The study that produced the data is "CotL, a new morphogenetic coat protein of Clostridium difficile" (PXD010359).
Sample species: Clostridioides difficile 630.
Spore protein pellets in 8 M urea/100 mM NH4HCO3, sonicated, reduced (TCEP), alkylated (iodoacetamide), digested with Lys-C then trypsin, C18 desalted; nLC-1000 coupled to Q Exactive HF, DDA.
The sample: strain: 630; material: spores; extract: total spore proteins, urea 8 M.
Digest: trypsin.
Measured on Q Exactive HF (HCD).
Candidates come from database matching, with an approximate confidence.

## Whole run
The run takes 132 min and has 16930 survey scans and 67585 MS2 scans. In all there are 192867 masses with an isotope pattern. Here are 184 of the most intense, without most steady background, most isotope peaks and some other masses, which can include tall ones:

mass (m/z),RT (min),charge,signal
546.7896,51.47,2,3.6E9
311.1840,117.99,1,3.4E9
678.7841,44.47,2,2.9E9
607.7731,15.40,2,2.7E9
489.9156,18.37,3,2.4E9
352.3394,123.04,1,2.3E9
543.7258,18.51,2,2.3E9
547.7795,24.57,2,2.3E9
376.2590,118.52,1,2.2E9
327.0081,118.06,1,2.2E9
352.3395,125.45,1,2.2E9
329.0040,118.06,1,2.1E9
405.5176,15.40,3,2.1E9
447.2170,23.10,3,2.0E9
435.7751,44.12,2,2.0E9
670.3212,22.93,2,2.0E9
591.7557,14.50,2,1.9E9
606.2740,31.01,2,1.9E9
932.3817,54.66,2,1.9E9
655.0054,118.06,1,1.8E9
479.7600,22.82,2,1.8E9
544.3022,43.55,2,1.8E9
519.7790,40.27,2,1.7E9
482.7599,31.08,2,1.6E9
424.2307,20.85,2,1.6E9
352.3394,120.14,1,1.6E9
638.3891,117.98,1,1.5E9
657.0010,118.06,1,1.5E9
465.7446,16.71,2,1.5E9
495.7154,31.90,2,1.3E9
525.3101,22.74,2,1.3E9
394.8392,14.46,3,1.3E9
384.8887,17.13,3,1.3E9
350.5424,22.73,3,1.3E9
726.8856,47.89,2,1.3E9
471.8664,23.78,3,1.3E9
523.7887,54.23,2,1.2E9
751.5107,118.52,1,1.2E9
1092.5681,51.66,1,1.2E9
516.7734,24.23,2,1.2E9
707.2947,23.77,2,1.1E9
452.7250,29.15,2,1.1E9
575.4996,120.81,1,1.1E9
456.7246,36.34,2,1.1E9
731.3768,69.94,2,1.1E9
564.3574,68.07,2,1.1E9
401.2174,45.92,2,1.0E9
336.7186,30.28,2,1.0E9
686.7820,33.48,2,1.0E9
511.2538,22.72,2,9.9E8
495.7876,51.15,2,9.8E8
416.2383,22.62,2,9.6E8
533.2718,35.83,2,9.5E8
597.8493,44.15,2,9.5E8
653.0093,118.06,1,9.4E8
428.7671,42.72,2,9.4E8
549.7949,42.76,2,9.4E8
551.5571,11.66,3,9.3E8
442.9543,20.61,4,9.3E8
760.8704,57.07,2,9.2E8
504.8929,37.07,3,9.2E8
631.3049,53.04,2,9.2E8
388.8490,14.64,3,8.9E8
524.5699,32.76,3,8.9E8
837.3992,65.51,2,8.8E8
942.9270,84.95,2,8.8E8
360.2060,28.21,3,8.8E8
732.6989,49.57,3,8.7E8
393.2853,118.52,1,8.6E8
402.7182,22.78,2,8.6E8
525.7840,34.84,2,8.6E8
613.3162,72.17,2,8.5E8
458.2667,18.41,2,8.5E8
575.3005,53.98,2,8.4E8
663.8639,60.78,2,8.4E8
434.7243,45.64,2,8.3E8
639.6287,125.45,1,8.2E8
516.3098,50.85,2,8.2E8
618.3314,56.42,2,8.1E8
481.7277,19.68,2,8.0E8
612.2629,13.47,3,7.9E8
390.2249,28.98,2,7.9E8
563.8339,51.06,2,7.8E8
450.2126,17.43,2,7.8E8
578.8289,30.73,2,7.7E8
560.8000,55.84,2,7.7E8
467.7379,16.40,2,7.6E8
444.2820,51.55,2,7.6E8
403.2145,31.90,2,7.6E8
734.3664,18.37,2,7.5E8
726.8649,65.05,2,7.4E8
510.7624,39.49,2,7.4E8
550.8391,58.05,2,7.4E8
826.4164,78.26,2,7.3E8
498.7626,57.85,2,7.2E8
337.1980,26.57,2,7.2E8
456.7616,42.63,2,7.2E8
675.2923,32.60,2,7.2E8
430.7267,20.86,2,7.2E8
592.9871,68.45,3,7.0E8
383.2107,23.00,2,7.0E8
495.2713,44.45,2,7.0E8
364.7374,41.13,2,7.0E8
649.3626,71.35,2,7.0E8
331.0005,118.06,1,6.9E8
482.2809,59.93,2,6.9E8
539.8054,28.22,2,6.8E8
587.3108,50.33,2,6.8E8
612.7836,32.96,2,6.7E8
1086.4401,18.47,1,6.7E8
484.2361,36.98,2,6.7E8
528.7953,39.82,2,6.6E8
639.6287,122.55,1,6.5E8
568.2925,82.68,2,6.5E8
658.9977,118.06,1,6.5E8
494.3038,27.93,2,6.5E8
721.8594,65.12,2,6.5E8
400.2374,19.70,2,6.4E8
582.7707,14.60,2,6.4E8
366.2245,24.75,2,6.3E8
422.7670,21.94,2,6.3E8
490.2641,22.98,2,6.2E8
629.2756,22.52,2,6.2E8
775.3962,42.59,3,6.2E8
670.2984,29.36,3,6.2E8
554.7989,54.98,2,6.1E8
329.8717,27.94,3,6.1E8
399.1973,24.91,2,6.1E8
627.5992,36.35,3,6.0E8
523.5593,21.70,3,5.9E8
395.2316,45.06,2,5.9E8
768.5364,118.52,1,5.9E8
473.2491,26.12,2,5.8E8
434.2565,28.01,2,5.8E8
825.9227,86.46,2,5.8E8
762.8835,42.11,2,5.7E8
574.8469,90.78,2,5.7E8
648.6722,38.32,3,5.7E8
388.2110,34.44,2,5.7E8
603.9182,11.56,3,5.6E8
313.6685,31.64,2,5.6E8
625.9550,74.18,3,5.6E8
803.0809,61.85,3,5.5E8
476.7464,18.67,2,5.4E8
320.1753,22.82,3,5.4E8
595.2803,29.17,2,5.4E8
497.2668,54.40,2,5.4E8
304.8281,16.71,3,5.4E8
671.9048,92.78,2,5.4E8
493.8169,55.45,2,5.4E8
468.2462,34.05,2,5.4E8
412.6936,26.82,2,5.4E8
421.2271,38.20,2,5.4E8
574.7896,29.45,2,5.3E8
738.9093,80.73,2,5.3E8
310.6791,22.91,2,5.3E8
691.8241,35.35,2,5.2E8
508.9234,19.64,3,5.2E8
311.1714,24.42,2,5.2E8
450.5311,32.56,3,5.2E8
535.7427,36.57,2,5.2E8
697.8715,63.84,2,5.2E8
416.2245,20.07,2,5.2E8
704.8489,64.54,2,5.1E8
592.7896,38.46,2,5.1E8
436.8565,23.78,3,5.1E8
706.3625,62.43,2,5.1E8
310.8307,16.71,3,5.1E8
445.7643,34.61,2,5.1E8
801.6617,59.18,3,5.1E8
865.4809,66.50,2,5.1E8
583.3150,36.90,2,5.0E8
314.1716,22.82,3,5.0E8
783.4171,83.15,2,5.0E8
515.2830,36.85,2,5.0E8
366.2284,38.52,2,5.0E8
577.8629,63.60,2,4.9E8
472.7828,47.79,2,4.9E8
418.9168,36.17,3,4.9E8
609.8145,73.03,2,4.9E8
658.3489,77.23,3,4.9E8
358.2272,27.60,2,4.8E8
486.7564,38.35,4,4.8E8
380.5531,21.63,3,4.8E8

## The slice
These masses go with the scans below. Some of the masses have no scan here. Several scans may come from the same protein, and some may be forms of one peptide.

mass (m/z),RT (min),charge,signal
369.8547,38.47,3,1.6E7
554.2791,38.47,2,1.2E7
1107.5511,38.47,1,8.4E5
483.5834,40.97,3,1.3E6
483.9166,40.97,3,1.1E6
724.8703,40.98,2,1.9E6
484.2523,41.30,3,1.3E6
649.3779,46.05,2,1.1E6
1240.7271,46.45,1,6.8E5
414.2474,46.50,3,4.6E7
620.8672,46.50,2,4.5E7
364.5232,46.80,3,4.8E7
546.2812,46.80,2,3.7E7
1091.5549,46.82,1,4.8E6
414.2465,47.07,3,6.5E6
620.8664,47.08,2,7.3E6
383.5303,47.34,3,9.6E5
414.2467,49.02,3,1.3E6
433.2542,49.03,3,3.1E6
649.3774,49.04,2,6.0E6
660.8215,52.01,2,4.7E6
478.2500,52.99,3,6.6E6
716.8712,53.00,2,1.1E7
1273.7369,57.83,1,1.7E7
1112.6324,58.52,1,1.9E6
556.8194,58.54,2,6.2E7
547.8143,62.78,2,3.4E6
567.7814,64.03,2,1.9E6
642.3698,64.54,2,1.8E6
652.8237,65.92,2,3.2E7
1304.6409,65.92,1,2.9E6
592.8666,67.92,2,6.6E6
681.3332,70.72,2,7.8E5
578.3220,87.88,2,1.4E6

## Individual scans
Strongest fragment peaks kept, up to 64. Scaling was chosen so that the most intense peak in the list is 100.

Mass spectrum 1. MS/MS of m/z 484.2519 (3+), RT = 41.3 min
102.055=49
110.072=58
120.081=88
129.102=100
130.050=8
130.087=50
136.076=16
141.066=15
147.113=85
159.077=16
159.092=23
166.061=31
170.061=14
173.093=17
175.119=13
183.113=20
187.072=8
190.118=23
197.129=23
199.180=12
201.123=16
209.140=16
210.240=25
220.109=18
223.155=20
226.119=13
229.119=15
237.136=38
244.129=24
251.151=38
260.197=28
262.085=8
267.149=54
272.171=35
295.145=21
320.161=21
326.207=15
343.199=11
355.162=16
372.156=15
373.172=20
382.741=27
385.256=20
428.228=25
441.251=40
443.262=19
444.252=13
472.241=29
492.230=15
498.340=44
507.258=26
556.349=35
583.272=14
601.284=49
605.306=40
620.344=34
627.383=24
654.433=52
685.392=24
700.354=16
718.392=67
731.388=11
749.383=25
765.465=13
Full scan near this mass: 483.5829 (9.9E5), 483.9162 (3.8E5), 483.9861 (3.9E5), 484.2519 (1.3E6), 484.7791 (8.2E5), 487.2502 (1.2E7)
Assignment: KDEVEVEIM[Oxidation]NVK with an M+2 precursor
P(correct): 99%
From: Universal stress protein A (UspA) (CD630_08120, Q18A09)
Fragment matches: 147.113 is y1 | 507.258 is y4 | 620.344 is y5 | 749.383 is y6 | 244.129 is b2 | 373.172 is b3 | 472.241 is b4 | 601.284 is b5 | 700.354 is b6 | 129.102 is y1-H2O | 130.087 is y1-NH3 | 343.199 is y3-NH3 | 443.262 is y4-CH4SO | 556.349 is y5-CH4SO | 685.392 is y6-CH4SO | 226.119 is b2-H2O | 355.162 is b3-H2O | 583.272 is b5-H2O | 102.055 is imm(E)

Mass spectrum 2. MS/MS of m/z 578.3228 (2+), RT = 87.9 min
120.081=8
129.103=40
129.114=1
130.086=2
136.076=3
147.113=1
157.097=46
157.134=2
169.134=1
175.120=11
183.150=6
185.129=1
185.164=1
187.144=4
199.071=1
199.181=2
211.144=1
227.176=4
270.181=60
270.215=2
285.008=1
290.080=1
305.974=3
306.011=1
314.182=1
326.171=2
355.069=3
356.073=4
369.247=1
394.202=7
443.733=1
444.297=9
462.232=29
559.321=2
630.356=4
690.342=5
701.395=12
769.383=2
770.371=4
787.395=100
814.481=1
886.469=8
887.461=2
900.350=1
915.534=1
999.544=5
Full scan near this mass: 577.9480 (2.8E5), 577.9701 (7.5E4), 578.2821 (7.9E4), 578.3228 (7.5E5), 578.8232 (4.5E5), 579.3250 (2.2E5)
Assignment: [Carbamyl]-ILVPIDGTER
P(correct): 90%
From: Universal stress protein A (UspA) (CD630_08120, Q18A09)
Fragment matches: 175.120 is y1 | 462.232 is y4 | 690.342 is y6 | 787.395 is y7 | 394.202 is y7 2+ | 886.469 is y8 | 443.733 is y8 2+ | 999.544 is y9 | 157.097 is b1 | 270.181 is b2 | 369.247 is b3 | 769.383 is y7-H2O | 770.371 is y7-NH3 | 129.103 is a1 | 183.150 is internal-PI-CO | 211.144 is internal-PI | 326.171 is internal-PID | 129.114 is imm(R)

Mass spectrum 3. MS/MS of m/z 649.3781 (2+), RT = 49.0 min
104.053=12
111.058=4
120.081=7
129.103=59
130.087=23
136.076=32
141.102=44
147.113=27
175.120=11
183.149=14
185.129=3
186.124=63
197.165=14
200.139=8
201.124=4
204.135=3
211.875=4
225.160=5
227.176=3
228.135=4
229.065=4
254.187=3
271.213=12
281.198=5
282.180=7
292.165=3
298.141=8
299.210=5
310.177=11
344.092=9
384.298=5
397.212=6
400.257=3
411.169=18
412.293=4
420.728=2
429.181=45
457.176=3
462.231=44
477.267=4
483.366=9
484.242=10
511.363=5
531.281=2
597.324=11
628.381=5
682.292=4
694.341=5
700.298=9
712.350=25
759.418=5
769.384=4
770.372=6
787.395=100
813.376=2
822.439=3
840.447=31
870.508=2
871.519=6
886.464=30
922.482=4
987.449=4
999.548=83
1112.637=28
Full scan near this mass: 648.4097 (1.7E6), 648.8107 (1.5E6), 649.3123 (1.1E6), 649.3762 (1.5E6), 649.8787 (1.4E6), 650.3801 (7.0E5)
Compared with scan 2, the neutral mass is about 142.11 Da heavier. Recurring here: scan 2's y1, y4, y7, y8 and y9. Shifted by that mass: scan 2's b1 to 299.210 (b2 here), b2 to 412.293 (b3 here), b3 to 511.363 (b4 here).
Assignment: K[Carbamidomethyl]ILVPIDGTER
P(correct): 80%
Other contenders: [Carbamidomethyl]-KILVPIDGTER [10%]
From: Universal stress protein A (UspA) (CD630_08120, Q18A09)
Fragment matches for the leading candidate: 175.120 is y1 | 462.231 is y4 | 787.395 is y7 | 886.464 is y8 | 999.548 is y9 | 1112.637 is y10 | 299.210 is b2 | 412.293 is b3 | 511.363 is b4 | 769.384 is y7-H2O | 770.372 is y7-NH3 | 281.198 is b2-H2O | 282.180 is b2-NH3 | 271.213 is a2 | 384.298 is a3 | 483.366 is a4 | 484.242 is internal-PIDGT

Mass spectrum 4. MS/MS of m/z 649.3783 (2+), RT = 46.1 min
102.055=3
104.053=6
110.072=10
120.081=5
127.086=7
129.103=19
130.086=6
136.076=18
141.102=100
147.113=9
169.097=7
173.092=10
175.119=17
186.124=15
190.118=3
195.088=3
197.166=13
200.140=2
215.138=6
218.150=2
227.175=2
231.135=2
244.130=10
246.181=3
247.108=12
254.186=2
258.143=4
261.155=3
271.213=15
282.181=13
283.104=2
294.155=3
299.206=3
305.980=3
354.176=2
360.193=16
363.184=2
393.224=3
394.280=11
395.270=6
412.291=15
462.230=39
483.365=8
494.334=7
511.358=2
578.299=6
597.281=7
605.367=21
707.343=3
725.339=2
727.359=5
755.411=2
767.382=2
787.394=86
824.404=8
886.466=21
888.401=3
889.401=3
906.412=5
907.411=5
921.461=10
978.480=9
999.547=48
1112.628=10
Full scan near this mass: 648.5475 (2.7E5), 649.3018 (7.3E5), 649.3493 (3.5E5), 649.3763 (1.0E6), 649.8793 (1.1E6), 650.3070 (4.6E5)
Compared with scan 2, the neutral mass is about 142.11 Da heavier. The peaks in common include that scan's y1, y4, y7, y8 and y9. Shifted by that mass: scan 2's b1 to 299.206 (b2 here), b2 to 412.291 (b3 here), b3 to 511.358 (b4 here).
Assignment: K[Carbamidomethyl]ILVPIDGTER
P(correct): 65%
Other contenders: [Carbamidomethyl]-KILVPIDGTER [25%]
From: Universal stress protein A (UspA) (CD630_08120, Q18A09)
Fragment matches for the leading candidate: 175.119 is y1 | 462.230 is y4 | 787.394 is y7 | 886.466 is y8 | 999.547 is y9 | 1112.628 is y10 | 299.206 is b2 | 412.291 is b3 | 511.358 is b4 | 282.181 is b2-NH3 | 394.280 is b3-H2O | 494.334 is b4-NH3 | 271.213 is a2 | 483.365 is a4 | 227.175 is internal-IL | 102.055 is imm(E)

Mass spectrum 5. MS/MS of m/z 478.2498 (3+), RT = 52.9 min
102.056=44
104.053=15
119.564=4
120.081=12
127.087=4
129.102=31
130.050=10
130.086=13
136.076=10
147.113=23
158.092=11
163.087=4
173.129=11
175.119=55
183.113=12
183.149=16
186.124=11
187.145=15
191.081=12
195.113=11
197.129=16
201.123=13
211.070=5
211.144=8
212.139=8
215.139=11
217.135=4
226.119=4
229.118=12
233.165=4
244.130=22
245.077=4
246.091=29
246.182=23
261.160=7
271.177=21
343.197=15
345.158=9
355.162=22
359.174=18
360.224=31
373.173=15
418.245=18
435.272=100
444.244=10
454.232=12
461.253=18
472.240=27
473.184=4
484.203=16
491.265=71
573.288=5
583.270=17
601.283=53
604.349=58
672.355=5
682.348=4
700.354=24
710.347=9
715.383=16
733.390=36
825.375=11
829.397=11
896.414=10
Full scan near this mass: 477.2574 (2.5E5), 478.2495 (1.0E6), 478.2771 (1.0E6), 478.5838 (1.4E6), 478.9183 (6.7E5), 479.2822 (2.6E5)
Assignment: KDEVEVEIMNVK
P(correct): 99%
From: Universal stress protein A (UspA) (CD630_08120, Q18A09)
Fragment matches: 147.113 is y1 | 246.182 is y2 | 360.224 is y3 | 491.265 is y4 | 604.349 is y5 | 733.390 is y6 | 244.130 is b2 | 373.173 is b3 | 472.240 is b4 | 601.283 is b5 | 700.354 is b6 | 829.397 is b7 | 129.102 is y1-H2O | 130.086 is y1-NH3 | 343.197 is y3-NH3 | 715.383 is y6-H2O | 226.119 is b2-H2O | 355.162 is b3-H2O | 454.232 is b4-H2O | 583.270 is b5-H2O | 682.348 is b6-H2O | 444.244 is a4 | 573.288 is a5 | 672.355 is a6 | 201.123 is internal-EV-CO | 229.118 is internal-EV | 245.077 is internal-DE | 246.091 is internal-MN | 345.158 is internal-MNV | 359.174 is internal-IMN | 102.056 is imm(E) | 104.053 is imm(M)

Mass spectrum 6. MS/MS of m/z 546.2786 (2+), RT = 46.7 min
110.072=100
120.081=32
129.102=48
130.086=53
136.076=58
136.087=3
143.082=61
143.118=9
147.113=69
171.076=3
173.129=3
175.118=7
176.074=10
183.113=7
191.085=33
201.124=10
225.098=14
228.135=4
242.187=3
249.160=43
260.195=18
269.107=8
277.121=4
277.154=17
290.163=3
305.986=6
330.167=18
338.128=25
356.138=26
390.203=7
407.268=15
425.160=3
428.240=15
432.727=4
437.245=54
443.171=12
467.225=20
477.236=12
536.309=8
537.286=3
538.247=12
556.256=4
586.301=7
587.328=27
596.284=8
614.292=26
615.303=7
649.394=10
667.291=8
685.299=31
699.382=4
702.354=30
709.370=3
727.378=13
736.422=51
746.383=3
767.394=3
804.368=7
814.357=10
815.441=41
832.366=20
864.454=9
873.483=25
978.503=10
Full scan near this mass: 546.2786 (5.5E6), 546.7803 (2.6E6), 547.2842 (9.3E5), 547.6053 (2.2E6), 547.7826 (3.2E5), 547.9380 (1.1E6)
Assignment: SMHSLEFIK
P(correct): 99%
From: Universal stress protein A (UspA) (CD630_08120, Q18A09)
Fragment matches: 147.113 is y1 | 260.195 is y2 | 407.268 is y3 | 536.309 is y4 | 649.394 is y5 | 736.422 is y6 | 873.483 is y7 | 437.245 is y7 2+ | 356.138 is b3 | 443.171 is b4 | 556.256 is b5 | 685.299 is b6 | 832.366 is b7 | 129.102 is y1-H2O | 130.086 is y1-NH3 | 242.187 is y2-H2O | 428.240 is y7-H2O 2+ | 338.128 is b3-H2O | 425.160 is b4-H2O | 538.247 is b5-H2O | 667.291 is b6-H2O | 814.357 is b7-H2O | 191.085 is a2 | 804.368 is a7 | 173.129 is internal-SL-CO | 183.113 is internal-SL-H2O | 201.124 is internal-SL | 225.098 is internal-HS | 269.107 is internal-MH | 277.121 is internal-EF | 330.167 is internal-SLE | 390.203 is internal-LEF | 467.225 is internal-HSLE | 477.236 is internal-SLEF | 110.072 is imm(H) | 120.081 is imm(F)

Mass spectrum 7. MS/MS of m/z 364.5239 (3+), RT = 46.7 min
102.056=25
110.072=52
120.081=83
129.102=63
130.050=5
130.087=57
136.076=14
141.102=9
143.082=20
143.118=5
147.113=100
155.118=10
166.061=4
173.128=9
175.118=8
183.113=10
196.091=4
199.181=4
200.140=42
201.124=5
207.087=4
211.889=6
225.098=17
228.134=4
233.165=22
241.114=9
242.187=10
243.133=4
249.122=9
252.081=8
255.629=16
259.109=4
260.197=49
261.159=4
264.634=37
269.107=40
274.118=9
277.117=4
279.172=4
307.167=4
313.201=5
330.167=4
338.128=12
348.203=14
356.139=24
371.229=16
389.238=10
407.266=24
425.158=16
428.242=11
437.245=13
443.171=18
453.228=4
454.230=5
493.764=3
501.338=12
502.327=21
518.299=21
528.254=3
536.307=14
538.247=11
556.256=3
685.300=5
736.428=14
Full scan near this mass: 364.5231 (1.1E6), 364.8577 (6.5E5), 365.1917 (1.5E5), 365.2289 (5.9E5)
Same neutral mass as scan 6, at another charge and at about the same time. The peaks in common include scan 6's b5, b6, y1, y2, y3, y4, y6 and y7 2+.
Assignment: SMHSLEFIK
P(correct): 99%
From: Universal stress protein A (UspA) (CD630_08120, Q18A09)
Fragment matches: 147.113 is y1 | 260.197 is y2 | 407.266 is y3 | 536.307 is y4 | 736.428 is y6 | 437.245 is y7 2+ | 356.139 is b3 | 443.171 is b4 | 556.256 is b5 | 685.300 is b6 | 129.102 is y1-H2O | 130.087 is y1-NH3 | 242.187 is y2-H2O | 518.299 is y4-H2O | 428.242 is y7-H2O 2+ | 493.764 is y8-H2O 2+ | 338.128 is b3-H2O | 425.158 is b4-H2O | 538.247 is b5-H2O | 173.128 is internal-SL-CO | 183.113 is internal-SL-H2O | 201.124 is internal-SL | 207.087 is internal-HS-H2O | 225.098 is internal-HS | 233.165 is internal-FI-CO | 241.114 is internal-MH-CO | 243.133 is internal-LE | 249.122 is internal-EF-CO | 259.109 is internal-EF-H2O | 261.159 is internal-FI | 269.107 is internal-MH | 277.117 is internal-EF | 330.167 is internal-SLE | 102.056 is imm(E) | 110.072 is imm(H) | 120.081 is imm(F)

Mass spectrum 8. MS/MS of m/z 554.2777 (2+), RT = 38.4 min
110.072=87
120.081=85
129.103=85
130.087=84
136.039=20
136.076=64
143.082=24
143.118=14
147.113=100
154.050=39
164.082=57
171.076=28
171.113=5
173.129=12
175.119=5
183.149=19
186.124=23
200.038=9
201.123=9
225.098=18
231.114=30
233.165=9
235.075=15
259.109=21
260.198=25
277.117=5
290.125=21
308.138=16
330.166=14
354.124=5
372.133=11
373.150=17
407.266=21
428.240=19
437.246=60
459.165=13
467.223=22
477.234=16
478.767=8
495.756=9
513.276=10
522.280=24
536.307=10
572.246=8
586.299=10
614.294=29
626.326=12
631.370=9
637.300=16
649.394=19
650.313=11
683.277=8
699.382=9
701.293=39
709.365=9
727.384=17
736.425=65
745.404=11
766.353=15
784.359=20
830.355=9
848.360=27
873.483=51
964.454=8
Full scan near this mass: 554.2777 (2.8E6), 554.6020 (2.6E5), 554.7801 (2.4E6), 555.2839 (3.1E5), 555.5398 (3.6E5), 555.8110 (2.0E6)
Against scan 7, this peptide measures about 15.99 Da heavier. Recurring here: that scan's y1, y2, y3, y4, y6 and y7 2+. Shifted by that mass: scan 7's b3 to 372.133, b4 to 459.165, b5 to 572.246, b6 to 701.293.
Assignment: SM[Oxidation]HSLEFIK
P(correct): 99%
From: Universal stress protein A (UspA) (CD630_08120, Q18A09)
Fragment matches: 147.113 is y1 | 260.198 is y2 | 407.266 is y3 | 536.307 is y4 | 649.394 is y5 | 736.425 is y6 | 873.483 is y7 | 437.246 is y7 2+ | 235.075 is b2 | 372.133 is b3 | 459.165 is b4 | 572.246 is b5 | 701.293 is b6 | 848.360 is b7 | 129.103 is y1-H2O | 130.087 is y1-NH3 | 428.240 is y7-H2O 2+ | 171.076 is b2-CH4SO | 308.138 is b3-CH4SO | 354.124 is b3-H2O | 683.277 is b6-H2O | 784.359 is b7-CH4SO | 830.355 is b7-H2O | 522.280 is prec-CH4SO 2+ | 173.129 is internal-SL-CO | 201.123 is internal-SL | 225.098 is internal-HS | 259.109 is internal-EF-H2O | 277.117 is internal-EF | 330.166 is internal-SLE | 467.223 is internal-HSLE | 477.234 is internal-SLEF | 110.072 is imm(H) | 120.081 is imm(F)

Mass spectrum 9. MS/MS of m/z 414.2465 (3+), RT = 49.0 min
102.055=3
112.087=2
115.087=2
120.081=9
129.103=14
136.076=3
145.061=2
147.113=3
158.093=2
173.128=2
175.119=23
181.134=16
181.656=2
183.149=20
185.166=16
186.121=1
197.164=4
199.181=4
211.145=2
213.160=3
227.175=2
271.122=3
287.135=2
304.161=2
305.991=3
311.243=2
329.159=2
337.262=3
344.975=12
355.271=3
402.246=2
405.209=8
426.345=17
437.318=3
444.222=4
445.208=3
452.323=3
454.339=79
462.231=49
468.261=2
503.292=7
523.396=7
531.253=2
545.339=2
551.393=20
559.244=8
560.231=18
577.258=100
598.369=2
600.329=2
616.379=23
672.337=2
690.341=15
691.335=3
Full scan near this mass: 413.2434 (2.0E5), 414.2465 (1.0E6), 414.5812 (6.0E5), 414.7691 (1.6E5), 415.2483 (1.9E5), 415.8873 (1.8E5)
Compared with scan 2, this peptide measures about 85.09 Da heavier. Recurring here: that scan's y1, y4 and y6. Moved by the same mass: that scan's b2 to 355.271 (b3 here), b3 to 454.339 (b4 here).
Assignment: KILVPIDGTER
P(correct): 99%
From: Universal stress protein A (UspA) (CD630_08120, Q18A09)
Fragment matches: 175.119 is y1 | 304.161 is y2 | 405.209 is y3 | 462.231 is y4 | 577.258 is y5 | 690.341 is y6 | 355.271 is b3 | 454.339 is b4 | 551.393 is b5 | 158.093 is y1-NH3 | 287.135 is y2-NH3 | 444.222 is y4-H2O | 445.208 is y4-NH3 | 559.244 is y5-H2O | 560.231 is y5-NH3 | 672.337 is y6-H2O | 337.262 is b3-H2O | 426.345 is a4 | 523.396 is a5 | 183.149 is internal-PI-CO | 185.166 is internal-LV-CO | 199.181 is internal-IL-CO | 211.145 is internal-PI | 213.160 is internal-LV | 227.175 is internal-IL | 102.055 is imm(E) | 112.087 is imm(R-NH3)

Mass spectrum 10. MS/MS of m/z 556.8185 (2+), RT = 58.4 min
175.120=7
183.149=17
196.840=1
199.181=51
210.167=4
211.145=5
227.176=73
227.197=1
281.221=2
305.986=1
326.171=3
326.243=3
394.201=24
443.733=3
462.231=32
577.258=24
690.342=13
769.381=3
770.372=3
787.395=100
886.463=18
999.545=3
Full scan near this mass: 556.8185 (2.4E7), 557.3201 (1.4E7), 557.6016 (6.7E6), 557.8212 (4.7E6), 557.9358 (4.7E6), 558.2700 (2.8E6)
Compared with scan 2, this peptide measures about 43.01 Da lighter. The peaks in common include that scan's y1, y4, y6, y7, y7 2+, y8, y8 2+ and y9. Shifted by that mass: scan 2's b2 to 227.176, b3 to 326.243.
Assignment: ILVPIDGTER
P(correct): 99%
From: Universal stress protein A (UspA) (CD630_08120, Q18A09)
Fragment matches: 175.120 is y1 | 462.231 is y4 | 577.258 is y5 | 690.342 is y6 | 787.395 is y7 | 394.201 is y7 2+ | 886.463 is y8 | 443.733 is y8 2+ | 999.545 is y9 | 227.176 is b2 | 326.243 is b3 | 769.381 is y7-H2O | 770.372 is y7-NH3 | 199.181 is a2 | 183.149 is internal-PI-CO | 211.145 is internal-PI | 326.171 is internal-PID

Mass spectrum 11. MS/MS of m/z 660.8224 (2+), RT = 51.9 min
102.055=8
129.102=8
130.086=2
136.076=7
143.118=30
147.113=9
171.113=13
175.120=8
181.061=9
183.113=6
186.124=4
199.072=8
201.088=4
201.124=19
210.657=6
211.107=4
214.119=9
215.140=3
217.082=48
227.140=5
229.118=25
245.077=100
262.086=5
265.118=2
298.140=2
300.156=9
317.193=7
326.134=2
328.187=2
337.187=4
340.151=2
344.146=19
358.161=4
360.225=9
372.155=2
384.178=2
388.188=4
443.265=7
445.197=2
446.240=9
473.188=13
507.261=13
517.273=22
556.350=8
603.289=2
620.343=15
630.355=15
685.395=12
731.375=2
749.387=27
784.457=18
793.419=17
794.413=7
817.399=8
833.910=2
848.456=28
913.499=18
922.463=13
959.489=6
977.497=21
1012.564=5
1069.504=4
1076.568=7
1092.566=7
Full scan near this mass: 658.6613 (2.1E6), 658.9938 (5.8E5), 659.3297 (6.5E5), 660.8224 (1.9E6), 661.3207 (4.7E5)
Assignment: DEVEVEIM[Oxidation]NVK
P(correct): 99%
From: Universal stress protein A (UspA) (CD630_08120, Q18A09)
Fragment matches: 147.113 is y1 | 360.225 is y3 | 507.261 is y4 | 620.343 is y5 | 749.387 is y6 | 848.456 is y7 | 977.497 is y8 | 1076.568 is y9 | 245.077 is b2 | 344.146 is b3 | 473.188 is b4 | 129.102 is y1-H2O | 130.086 is y1-NH3 | 443.265 is y4-CH4SO | 556.350 is y5-CH4SO | 731.375 is y6-H2O | 784.457 is y7-CH4SO | 913.499 is y8-CH4SO | 959.489 is y8-H2O | 1012.564 is y9-CH4SO | 326.134 is b3-H2O | 217.082 is a2 | 445.197 is a4 | 186.124 is internal-NV-CO | 201.124 is internal-EV-CO | 211.107 is internal-EV-H2O | 214.119 is internal-NV | 229.118 is internal-EV | 262.086 is internal-M[Oxidation]N | 328.187 is internal-VEV | 340.151 is internal-EVE-H2O | 358.161 is internal-EVE | 102.055 is imm(E)

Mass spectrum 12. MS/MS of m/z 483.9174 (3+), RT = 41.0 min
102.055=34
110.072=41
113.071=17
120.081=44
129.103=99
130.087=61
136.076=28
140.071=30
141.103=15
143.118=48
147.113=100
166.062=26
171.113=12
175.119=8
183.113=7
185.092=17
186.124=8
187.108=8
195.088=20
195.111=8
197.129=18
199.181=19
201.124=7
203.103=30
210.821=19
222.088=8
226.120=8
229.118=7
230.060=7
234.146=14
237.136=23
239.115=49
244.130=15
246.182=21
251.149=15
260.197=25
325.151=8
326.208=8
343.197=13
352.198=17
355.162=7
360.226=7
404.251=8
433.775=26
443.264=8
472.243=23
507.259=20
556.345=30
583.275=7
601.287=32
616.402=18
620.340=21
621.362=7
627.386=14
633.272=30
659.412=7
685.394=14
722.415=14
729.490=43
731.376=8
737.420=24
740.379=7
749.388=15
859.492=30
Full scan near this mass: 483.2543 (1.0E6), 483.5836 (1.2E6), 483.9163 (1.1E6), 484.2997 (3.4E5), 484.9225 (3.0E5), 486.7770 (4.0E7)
Assignment: KDEVEVEIM[Oxidation]NVK with an M+1 precursor
P(correct): 99%
From: Universal stress protein A (UspA) (CD630_08120, Q18A09)
Fragment matches: 147.113 is y1 | 246.182 is y2 | 360.226 is y3 | 507.259 is y4 | 620.340 is y5 | 749.388 is y6 | 244.130 is b2 | 472.243 is b4 | 601.287 is b5 | 129.103 is y1-H2O | 130.087 is y1-NH3 | 343.197 is y3-NH3 | 443.264 is y4-CH4SO | 556.345 is y5-CH4SO | 685.394 is y6-CH4SO | 731.376 is y6-H2O | 226.120 is b2-H2O | 355.162 is b3-H2O | 583.275 is b5-H2O | 102.055 is imm(E)

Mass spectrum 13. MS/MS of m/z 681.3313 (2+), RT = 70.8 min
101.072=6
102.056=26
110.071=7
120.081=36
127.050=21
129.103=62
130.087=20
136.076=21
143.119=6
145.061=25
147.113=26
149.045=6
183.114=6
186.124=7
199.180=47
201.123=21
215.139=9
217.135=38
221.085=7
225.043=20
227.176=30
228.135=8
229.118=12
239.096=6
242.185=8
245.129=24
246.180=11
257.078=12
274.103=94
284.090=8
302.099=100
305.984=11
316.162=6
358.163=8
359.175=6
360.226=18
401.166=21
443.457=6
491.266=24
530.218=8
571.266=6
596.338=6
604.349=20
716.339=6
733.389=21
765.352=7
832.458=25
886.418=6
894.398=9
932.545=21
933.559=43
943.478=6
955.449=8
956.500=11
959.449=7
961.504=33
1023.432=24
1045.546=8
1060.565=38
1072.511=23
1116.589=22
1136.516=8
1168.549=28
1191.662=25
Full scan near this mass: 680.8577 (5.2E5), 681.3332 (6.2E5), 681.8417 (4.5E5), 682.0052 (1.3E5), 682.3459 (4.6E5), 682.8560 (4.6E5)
Against scan 5, the neutral mass is about 71.08 Da lighter. The peaks in common include that scan's y1, y2, y3, y4, y5 and y6. Moved by the same mass: that scan's b3 to 302.099 (b2 here), b4 to 401.166 (b3 here).
Assignment: [Carbamidomethyl]-DEVEVEIMNVK
P(correct): 50%
Other contenders: DE[Carbamidomethyl]VEVEIMNVK [15%]; D[Carbamidomethyl]EVEVEIMNVK [10%]; something else [25%]
From: Universal stress protein A (UspA) (CD630_08120, Q18A09), if the peptide is right
Fragment matches for the leading candidate: 147.113 is y1 | 246.180 is y2 | 360.226 is y3 | 491.266 is y4 | 604.349 is y5 | 733.389 is y6 | 832.458 is y7 | 961.504 is y8 | 1060.565 is y9 | 302.099 is b2 | 401.166 is b3 | 530.218 is b4 | 129.103 is y1-H2O | 130.087 is y1-NH3 | 943.478 is y8-H2O | 284.090 is b2-H2O | 145.061 is a1 | 274.103 is a2 | 358.163 is internal-EVE | 359.175 is internal-IMN | 102.056 is imm(E)

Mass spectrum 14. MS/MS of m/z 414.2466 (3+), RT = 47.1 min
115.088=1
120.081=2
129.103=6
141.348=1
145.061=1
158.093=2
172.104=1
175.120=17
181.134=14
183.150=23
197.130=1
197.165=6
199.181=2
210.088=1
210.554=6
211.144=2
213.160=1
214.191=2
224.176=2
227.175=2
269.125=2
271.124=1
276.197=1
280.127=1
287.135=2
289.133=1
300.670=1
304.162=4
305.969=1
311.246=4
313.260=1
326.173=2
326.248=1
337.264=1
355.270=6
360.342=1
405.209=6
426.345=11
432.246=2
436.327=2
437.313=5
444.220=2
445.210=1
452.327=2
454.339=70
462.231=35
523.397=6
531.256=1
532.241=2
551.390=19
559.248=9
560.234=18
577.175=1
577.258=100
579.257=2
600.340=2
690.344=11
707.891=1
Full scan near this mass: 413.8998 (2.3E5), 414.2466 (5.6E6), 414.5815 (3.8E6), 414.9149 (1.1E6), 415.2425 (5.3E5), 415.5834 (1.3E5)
The same precursor as scan 9, but 2 min earlier. Recurring here: scan 9's b4, b5, y1, y2, y3, y4, y5 and y6.
Assignment: KILVPIDGTER
P(correct): 99%
From: Universal stress protein A (UspA) (CD630_08120, Q18A09)
Fragment matches: 175.120 is y1 | 304.162 is y2 | 405.209 is y3 | 462.231 is y4 | 577.258 is y5 | 289.133 is y5 2+ | 690.344 is y6 | 355.270 is b3 | 454.339 is b4 | 551.390 is b5 | 276.197 is b5 2+ | 158.093 is y1-NH3 | 287.135 is y2-NH3 | 444.220 is y4-H2O | 445.210 is y4-NH3 | 559.248 is y5-H2O | 560.234 is y5-NH3 | 280.127 is y5-H2O 2+ | 224.176 is b2-H2O | 337.264 is b3-H2O | 436.327 is b4-H2O | 437.313 is b4-NH3 | 214.191 is a2 | 426.345 is a4 | 523.397 is a5 | 183.150 is internal-PI-CO | 197.130 is internal-VP | 199.181 is internal-IL-CO | 211.144 is internal-PI | 213.160 is internal-LV | 227.175 is internal-IL | 326.173 is internal-PID

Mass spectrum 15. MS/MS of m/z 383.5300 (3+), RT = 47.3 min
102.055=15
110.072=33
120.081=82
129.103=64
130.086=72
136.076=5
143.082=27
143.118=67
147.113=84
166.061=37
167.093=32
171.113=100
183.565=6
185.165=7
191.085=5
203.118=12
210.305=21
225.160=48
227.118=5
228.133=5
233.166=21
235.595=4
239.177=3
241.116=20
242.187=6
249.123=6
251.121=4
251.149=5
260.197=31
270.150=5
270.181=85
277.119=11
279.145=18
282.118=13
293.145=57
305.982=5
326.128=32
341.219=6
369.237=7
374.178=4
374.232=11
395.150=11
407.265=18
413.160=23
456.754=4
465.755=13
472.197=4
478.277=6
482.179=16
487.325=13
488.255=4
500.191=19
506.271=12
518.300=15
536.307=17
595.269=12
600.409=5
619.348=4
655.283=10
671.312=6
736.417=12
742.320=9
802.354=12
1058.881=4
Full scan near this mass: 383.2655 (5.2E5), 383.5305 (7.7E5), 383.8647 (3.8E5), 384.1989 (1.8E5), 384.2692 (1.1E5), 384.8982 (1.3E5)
Relative to scan 7, this peptide measures about 57.02 Da heavier. The peaks in common include that scan's y1, y2, y3, y4 and y6. Moved by the same mass, divided by the ion's charge: that scan's b3 to 413.160, b4 to 500.191, b6 to 742.320, y7 2+ to 465.755.
Assignment: SMH[Carbamidomethyl]SLEFIK
P(correct): 70%
Other contenders: something else [30%]
From: Universal stress protein A (UspA) (CD630_08120, Q18A09), if the peptide is right
Fragment matches: 147.113 is y1 | 260.197 is y2 | 407.265 is y3 | 536.307 is y4 | 736.417 is y6 | 465.755 is y7 2+ | 413.160 is b3 | 500.191 is b4 | 742.320 is b6 | 129.103 is y1-H2O | 130.086 is y1-NH3 | 242.187 is y2-H2O | 518.300 is y4-H2O | 456.754 is y7-H2O 2+ | 395.150 is b3-H2O | 482.179 is b4-H2O | 595.269 is b5-H2O | 191.085 is a2 | 472.197 is a4 | 102.055 is imm(E) | 110.072 is imm(H) | 120.081 is imm(F)

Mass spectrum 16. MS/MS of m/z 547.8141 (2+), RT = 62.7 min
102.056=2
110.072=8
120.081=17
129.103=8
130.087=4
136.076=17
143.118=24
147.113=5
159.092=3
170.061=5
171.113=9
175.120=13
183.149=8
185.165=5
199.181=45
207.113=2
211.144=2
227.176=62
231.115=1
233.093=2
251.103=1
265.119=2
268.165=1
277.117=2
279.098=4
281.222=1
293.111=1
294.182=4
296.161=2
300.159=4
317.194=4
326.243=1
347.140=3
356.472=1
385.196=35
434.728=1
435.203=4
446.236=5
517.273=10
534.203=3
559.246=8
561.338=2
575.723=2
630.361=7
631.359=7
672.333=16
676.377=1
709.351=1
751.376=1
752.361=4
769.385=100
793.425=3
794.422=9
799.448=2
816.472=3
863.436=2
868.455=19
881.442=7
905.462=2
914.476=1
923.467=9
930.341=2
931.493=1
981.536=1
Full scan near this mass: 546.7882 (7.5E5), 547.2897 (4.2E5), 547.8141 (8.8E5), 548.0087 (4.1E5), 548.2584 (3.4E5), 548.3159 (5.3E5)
Compared with scan 10, this peptide measures about 18.01 Da lighter. The peaks in common include that scan's b2, b3 and y1. Shifted by that mass, divided by the ion's charge: that scan's y5 to 559.246, y6 to 672.333, y7 to 769.385, y7 2+ to 385.196, y8 to 868.455.
Assignment: ILVPID[Dehydrated]GTER
P(correct): 60%
Other contenders: ILVPIDGTE[Dehydrated]R [15%]; ILVPIDGT[Dehydrated]ER [10%]
From: Universal stress protein A (UspA) (CD630_08120, Q18A09)
Fragment matches for the leading candidate: 175.120 is y1 | 559.246 is y5 | 672.333 is y6 | 769.385 is y7 | 385.196 is y7 2+ | 868.455 is y8 | 434.728 is y8 2+ | 981.536 is y9 | 227.176 is b2 | 326.243 is b3 | 751.376 is y7-H2O | 752.361 is y7-NH3 | 199.181 is a2 | 183.149 is internal-PI-CO | 211.144 is internal-PI | 102.056 is imm(E)

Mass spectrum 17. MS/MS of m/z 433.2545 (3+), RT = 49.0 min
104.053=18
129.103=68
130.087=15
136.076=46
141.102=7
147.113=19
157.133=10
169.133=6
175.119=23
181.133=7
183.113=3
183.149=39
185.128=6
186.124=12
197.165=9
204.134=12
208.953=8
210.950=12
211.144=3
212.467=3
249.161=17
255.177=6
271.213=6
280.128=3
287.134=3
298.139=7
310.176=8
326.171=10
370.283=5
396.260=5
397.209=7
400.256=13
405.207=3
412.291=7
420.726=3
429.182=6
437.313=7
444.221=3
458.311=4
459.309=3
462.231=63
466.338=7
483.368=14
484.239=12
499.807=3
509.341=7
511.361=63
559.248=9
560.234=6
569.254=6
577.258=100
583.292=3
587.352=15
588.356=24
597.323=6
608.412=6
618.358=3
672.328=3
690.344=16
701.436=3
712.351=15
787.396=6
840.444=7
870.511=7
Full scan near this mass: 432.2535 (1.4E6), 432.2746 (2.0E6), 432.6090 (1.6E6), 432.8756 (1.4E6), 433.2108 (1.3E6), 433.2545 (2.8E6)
Relative to scan 14, this peptide measures about 57.02 Da heavier. Shared peaks include scan 14's y1, y3, y4, y5 and y6. Moved by the same mass: scan 14's b3 to 412.291, b4 to 511.361, b5 to 608.412.
Assignment: K[Carbamidomethyl]ILVPIDGTER
P(correct): 50%
Other contenders: [Carbamidomethyl]-KILVPIDGTER [25%]; something else [25%]
From: Universal stress protein A (UspA) (CD630_08120, Q18A09), if the peptide is right
Fragment matches for the leading candidate: 175.119 is y1 | 405.207 is y3 | 462.231 is y4 | 577.258 is y5 | 690.344 is y6 | 787.396 is y7 | 412.291 is b3 | 511.361 is b4 | 608.412 is b5 | 287.134 is y2-NH3 | 444.221 is y4-H2O | 559.248 is y5-H2O | 560.234 is y5-NH3 | 280.128 is y5-H2O 2+ | 672.328 is y6-H2O | 141.102 is b2-H2O 2+ | 271.213 is a2 | 483.368 is a4 | 326.171 is internal-PID | 484.239 is internal-PIDGT

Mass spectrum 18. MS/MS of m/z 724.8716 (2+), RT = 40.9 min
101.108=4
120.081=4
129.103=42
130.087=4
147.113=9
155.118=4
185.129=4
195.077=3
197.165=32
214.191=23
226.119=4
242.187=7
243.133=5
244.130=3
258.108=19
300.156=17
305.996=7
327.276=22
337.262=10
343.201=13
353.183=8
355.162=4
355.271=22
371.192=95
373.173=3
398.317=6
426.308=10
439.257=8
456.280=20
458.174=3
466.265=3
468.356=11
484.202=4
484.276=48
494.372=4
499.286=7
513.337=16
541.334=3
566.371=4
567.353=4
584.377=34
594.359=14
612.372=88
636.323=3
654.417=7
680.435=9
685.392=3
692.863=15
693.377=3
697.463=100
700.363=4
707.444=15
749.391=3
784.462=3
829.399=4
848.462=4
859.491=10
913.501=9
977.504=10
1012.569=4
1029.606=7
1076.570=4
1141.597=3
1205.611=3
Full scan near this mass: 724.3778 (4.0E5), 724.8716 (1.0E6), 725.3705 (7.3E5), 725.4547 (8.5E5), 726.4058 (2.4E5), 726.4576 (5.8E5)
Relative to scan 5, this peptide measures about 16.00 Da heavier. The peaks in common include scan 5's b2, b3, b6, b7 and y1. Moved by the same mass: that scan's y6 to 749.391.
Assignment: KDEVEVEIM[Oxidation]NVK
P(correct): 90%
From: Universal stress protein A (UspA) (CD630_08120, Q18A09)
Fragment matches: 147.113 is y1 | 749.391 is y6 | 848.462 is y7 | 977.504 is y8 | 1076.570 is y9 | 1205.611 is y10 | 244.130 is b2 | 373.173 is b3 | 700.363 is b6 | 829.399 is b7 | 129.103 is y1-H2O | 130.087 is y1-NH3 | 343.201 is y3-NH3 | 685.392 is y6-CH4SO | 784.462 is y7-CH4SO | 913.501 is y8-CH4SO | 1012.569 is y9-CH4SO | 226.119 is b2-H2O | 355.162 is b3-H2O | 101.108 is a1

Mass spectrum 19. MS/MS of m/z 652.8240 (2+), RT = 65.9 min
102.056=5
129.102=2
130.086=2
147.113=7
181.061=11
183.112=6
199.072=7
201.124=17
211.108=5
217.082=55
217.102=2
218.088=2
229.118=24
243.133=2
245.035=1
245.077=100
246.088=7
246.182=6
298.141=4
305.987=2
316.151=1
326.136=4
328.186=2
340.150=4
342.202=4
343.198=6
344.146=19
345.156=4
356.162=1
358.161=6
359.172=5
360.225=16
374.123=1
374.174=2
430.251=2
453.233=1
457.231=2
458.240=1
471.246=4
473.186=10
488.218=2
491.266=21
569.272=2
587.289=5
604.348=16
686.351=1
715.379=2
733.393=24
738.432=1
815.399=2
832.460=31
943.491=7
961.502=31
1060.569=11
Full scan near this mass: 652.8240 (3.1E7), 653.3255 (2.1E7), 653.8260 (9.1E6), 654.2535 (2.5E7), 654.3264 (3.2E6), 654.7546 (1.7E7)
Against scan 11, the neutral mass is about 16.00 Da lighter. Shared peaks include that scan's b2, b3, b4, y1 and y3. Moved by the same mass: that scan's y4 to 491.266, y5 to 604.348, y6 to 733.393, y7 to 832.460, y8 to 961.502.
Assignment: DEVEVEIMNVK
P(correct): 99%
From: Universal stress protein A (UspA) (CD630_08120, Q18A09)
Fragment matches: 147.113 is y1 | 246.182 is y2 | 360.225 is y3 | 491.266 is y4 | 604.348 is y5 | 733.393 is y6 | 832.460 is y7 | 961.502 is y8 | 1060.569 is y9 | 245.077 is b2 | 344.146 is b3 | 473.186 is b4 | 129.102 is y1-H2O | 130.086 is y1-NH3 | 343.198 is y3-NH3 | 715.379 is y6-H2O | 943.491 is y8-H2O | 326.136 is b3-H2O | 217.082 is a2 | 316.151 is a3 | 201.124 is internal-EV-CO | 211.108 is internal-EV-H2O | 229.118 is internal-EV | 243.133 is internal-EI | 328.186 is internal-VEV | 340.150 is internal-EVE-H2O | 342.202 is internal-VEI | 356.162 is internal-EIM-H2O | 358.161 is internal-EVE | 374.174 is internal-EIM | 457.231 is internal-EVEV | 458.240 is internal-IMNV | 471.246 is internal-EVEI | 488.218 is internal-EIMN | 102.056 is imm(E) | 218.088 is a2 isotope

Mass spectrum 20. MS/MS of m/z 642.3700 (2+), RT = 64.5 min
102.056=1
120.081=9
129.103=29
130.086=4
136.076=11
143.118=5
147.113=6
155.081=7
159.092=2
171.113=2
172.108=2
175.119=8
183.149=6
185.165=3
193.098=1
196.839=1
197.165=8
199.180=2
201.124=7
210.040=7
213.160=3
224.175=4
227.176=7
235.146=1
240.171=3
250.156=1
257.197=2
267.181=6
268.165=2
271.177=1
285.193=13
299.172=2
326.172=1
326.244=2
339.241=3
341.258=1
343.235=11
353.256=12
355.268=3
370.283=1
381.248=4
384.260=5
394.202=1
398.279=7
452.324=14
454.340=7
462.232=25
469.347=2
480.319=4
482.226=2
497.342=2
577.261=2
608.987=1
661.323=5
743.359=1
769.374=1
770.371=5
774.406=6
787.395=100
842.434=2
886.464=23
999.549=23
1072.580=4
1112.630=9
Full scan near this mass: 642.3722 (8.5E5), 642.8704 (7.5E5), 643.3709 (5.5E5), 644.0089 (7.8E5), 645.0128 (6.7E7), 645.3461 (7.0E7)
Compared with scan 14, this peptide measures about 43.01 Da heavier. Recurring here: that scan's y1, y4 and y5. Moved by the same mass: scan 14's b3 to 398.279, b4 to 497.342.
Assignment: [Carbamyl]-KILVPIDGTER
P(correct): 90%
From: Universal stress protein A (UspA) (CD630_08120, Q18A09)
Fragment matches: 175.119 is y1 | 462.232 is y4 | 577.261 is y5 | 787.395 is y7 | 394.202 is y7 2+ | 886.464 is y8 | 999.549 is y9 | 1112.630 is y10 | 172.108 is b1 | 285.193 is b2 | 398.279 is b3 | 497.342 is b4 | 770.371 is y7-NH3 | 267.181 is b2-H2O | 268.165 is b2-NH3 | 381.248 is b3-NH3 | 480.319 is b4-NH3 | 257.197 is a2 | 370.283 is a3 | 469.347 is a4 | 185.165 is internal-LV-CO | 199.180 is internal-IL-CO | 213.160 is internal-LV | 227.176 is internal-IL | 326.172 is internal-PID | 326.244 is internal-ILV | 102.056 is imm(E)

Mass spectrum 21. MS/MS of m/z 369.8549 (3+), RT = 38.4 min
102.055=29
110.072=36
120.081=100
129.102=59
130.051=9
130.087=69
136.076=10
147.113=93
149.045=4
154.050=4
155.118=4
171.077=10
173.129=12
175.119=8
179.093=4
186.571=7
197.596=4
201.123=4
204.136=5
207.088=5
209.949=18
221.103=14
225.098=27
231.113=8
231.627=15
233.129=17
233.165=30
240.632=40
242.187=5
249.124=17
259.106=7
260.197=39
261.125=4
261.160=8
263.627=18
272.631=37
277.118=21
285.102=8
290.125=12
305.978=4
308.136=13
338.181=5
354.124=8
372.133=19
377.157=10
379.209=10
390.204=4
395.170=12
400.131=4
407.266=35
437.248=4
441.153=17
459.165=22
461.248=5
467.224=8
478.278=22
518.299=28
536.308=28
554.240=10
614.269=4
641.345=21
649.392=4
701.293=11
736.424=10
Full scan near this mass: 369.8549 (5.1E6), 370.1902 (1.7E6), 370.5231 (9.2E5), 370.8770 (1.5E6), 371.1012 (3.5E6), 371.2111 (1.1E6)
Same neutral mass as scan 8, at another charge and at about the same time. Shared peaks include scan 8's b6, y1, y2, y3, y4, y5, y6 and y7 2+.
Assignment: SM[Oxidation]HSLEFIK
P(correct): 99%
From: Universal stress protein A (UspA) (CD630_08120, Q18A09)
Fragment matches: 147.113 is y1 | 260.197 is y2 | 407.266 is y3 | 204.136 is y3 2+ | 536.308 is y4 | 649.392 is y5 | 736.424 is y6 | 437.248 is y7 2+ | 372.133 is b3 | 186.571 is b3 2+ | 459.165 is b4 | 701.293 is b6 | 129.102 is y1-H2O | 130.087 is y1-NH3 | 242.187 is y2-H2O | 518.299 is y4-H2O | 171.077 is b2-CH4SO | 308.136 is b3-CH4SO | 354.124 is b3-H2O | 395.170 is b4-CH4SO | 441.153 is b4-H2O | 554.240 is b5-H2O | 173.129 is internal-SL-CO | 201.123 is internal-SL | 207.088 is internal-HS-H2O | 225.098 is internal-HS | 233.165 is internal-FI-CO | 249.124 is internal-EF-CO | 259.106 is internal-EF-H2O | 261.160 is internal-FI | 277.118 is internal-EF | 285.102 is internal-M[Oxidation]H | 338.181 is internal-HSL | 390.204 is internal-LEF | 467.224 is internal-HSLE | 102.055 is imm(E) | 110.072 is imm(H) | 120.081 is imm(F)

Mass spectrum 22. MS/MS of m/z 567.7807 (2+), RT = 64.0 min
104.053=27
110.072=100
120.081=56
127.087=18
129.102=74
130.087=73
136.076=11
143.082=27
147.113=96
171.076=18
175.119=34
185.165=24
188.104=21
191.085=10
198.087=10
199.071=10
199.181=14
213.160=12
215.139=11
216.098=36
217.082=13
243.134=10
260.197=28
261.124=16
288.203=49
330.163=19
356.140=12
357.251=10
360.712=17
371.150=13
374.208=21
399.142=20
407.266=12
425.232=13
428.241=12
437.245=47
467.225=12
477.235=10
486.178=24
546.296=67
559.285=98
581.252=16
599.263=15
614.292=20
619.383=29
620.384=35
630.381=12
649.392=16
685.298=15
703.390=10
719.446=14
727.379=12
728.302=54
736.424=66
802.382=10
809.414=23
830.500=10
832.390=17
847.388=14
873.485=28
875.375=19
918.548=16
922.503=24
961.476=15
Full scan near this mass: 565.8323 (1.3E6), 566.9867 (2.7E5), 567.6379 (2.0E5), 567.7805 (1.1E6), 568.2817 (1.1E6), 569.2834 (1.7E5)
Relative to scan 7, this peptide measures about 43.00 Da heavier. Shared peaks include that scan's y1, y2, y3, y6 and y7 2+. Moved by the same mass: that scan's b3 to 399.142, b4 to 486.178, b5 to 599.263, b6 to 728.302.
Assignment: [Carbamyl]-SMHSLEFIK
P(correct): 85%
Other contenders: something else [15%]
From: Universal stress protein A (UspA) (CD630_08120, Q18A09)
Fragment matches: 147.113 is y1 | 260.197 is y2 | 407.266 is y3 | 649.392 is y5 | 736.424 is y6 | 873.485 is y7 | 437.245 is y7 2+ | 399.142 is b3 | 486.178 is b4 | 599.263 is b5 | 728.302 is b6 | 875.375 is b7 | 129.102 is y1-H2O | 130.087 is y1-NH3 | 428.241 is y7-H2O 2+ | 581.252 is b5-H2O | 371.150 is a3 | 215.139 is internal-LE-CO | 243.134 is internal-LE | 330.163 is internal-SLE | 356.140 is internal-MHS | 467.225 is internal-HSLE | 477.235 is internal-SLEF | 104.053 is imm(M) | 110.072 is imm(H) | 120.081 is imm(F)

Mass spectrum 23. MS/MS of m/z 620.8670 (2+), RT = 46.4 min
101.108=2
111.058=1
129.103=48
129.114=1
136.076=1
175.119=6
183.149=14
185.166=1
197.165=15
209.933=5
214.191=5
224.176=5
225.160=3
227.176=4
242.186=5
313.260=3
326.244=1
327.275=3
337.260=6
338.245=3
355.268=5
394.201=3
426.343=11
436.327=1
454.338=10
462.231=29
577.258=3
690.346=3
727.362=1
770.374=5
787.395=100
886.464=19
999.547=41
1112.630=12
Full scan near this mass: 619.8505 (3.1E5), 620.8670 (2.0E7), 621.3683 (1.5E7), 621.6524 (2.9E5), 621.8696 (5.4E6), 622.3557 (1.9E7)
The same neutral mass as scan 14, at another charge. The peaks in common include scan 14's b3, b4, y1, y4, y5 and y6.
Assignment: KILVPIDGTER
P(correct): 99%
From: Universal stress protein A (UspA) (CD630_08120, Q18A09)
Fragment matches: 175.119 is y1 | 462.231 is y4 | 577.258 is y5 | 690.346 is y6 | 787.395 is y7 | 394.201 is y7 2+ | 886.464 is y8 | 999.547 is y9 | 1112.630 is y10 | 242.186 is b2 | 355.268 is b3 | 454.338 is b4 | 770.374 is y7-NH3 | 224.176 is b2-H2O | 225.160 is b2-NH3 | 337.260 is b3-H2O | 338.245 is b3-NH3 | 436.327 is b4-H2O | 101.108 is a1 | 214.191 is a2 | 327.275 is a3 | 426.343 is a4 | 227.176 is internal-IL | 326.244 is internal-ILV | 129.114 is imm(R)

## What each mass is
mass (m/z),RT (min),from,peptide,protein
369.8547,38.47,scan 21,SM[Oxidation]HSLEFIK,Universal stress protein A (UspA) (Q18A09)
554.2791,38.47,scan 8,SM[Oxidation]HSLEFIK,Universal stress protein A (UspA) (Q18A09)
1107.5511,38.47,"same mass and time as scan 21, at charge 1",SM[Oxidation]HSLEFIK,Universal stress protein A (UspA) (Q18A09)
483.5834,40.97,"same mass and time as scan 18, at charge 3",KDEVEVEIM[Oxidation]NVK,Universal stress protein A (UspA) (Q18A09)
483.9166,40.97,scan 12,KDEVEVEIM[Oxidation]NVK with an M+1 precursor,Universal stress protein A (UspA) (Q18A09)
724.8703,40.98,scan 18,KDEVEVEIM[Oxidation]NVK,Universal stress protein A (UspA) (Q18A09)
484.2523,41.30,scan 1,KDEVEVEIM[Oxidation]NVK with an M+2 precursor,Universal stress protein A (UspA) (Q18A09)
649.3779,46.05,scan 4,K[Carbamidomethyl]ILVPIDGTER (site uncertain),Universal stress protein A (UspA) (Q18A09)
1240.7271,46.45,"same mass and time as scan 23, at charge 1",KILVPIDGTER,Universal stress protein A (UspA) (Q18A09)
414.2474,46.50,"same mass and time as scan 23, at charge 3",KILVPIDGTER,Universal stress protein A (UspA) (Q18A09)
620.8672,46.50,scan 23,KILVPIDGTER,Universal stress protein A (UspA) (Q18A09)
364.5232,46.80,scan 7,SMHSLEFIK,Universal stress protein A (UspA) (Q18A09)
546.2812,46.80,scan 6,SMHSLEFIK,Universal stress protein A (UspA) (Q18A09)
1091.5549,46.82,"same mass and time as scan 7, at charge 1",SMHSLEFIK,Universal stress protein A (UspA) (Q18A09)
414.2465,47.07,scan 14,KILVPIDGTER,Universal stress protein A (UspA) (Q18A09)
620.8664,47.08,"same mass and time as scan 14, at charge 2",KILVPIDGTER,Universal stress protein A (UspA) (Q18A09)
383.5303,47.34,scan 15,SMH[Carbamidomethyl]SLEFIK (uncertain),"Universal stress protein A (UspA) (Q18A09), if the peptide is right"
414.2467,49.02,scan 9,KILVPIDGTER,Universal stress protein A (UspA) (Q18A09)
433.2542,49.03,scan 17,K[Carbamidomethyl]ILVPIDGTER (uncertain),"Universal stress protein A (UspA) (Q18A09), if the peptide is right"
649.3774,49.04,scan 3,K[Carbamidomethyl]ILVPIDGTER (site uncertain),Universal stress protein A (UspA) (Q18A09)
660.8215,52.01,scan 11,DEVEVEIM[Oxidation]NVK,Universal stress protein A (UspA) (Q18A09)
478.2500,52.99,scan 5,KDEVEVEIMNVK,Universal stress protein A (UspA) (Q18A09)
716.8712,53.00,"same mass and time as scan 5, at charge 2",KDEVEVEIMNVK,Universal stress protein A (UspA) (Q18A09)
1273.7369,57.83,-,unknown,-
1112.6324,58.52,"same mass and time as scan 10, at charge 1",ILVPIDGTER,Universal stress protein A (UspA) (Q18A09)
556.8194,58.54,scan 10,ILVPIDGTER,Universal stress protein A (UspA) (Q18A09)
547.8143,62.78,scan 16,ILVPID[Dehydrated]GTER (site uncertain),Universal stress protein A (UspA) (Q18A09)
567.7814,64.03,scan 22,[Carbamyl]-SMHSLEFIK,Universal stress protein A (UspA) (Q18A09)
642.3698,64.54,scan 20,[Carbamyl]-KILVPIDGTER,Universal stress protein A (UspA) (Q18A09)
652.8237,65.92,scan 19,DEVEVEIMNVK,Universal stress protein A (UspA) (Q18A09)
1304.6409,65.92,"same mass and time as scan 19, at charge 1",DEVEVEIMNVK,Universal stress protein A (UspA) (Q18A09)
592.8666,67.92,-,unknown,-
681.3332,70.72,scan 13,[Carbamidomethyl]-DEVEVEIMNVK (uncertain),"Universal stress protein A (UspA) (Q18A09), if the peptide is right"
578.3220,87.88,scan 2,[Carbamyl]-ILVPIDGTER,Universal stress protein A (UspA) (Q18A09)

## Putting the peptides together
- Scans 1, 2, 3, 4, 5, 6, 7, 8, 9, 10, 11, 12, 14, 16, 18, 19, 20, 21, 22 and 23: 5 peptides of Universal stress protein A (UspA) (CD630_08120, Q18A09). These scans cover residues 5-24 and 29-40 of its 136 residues. Scans 13, 15 and 17 may belong here too.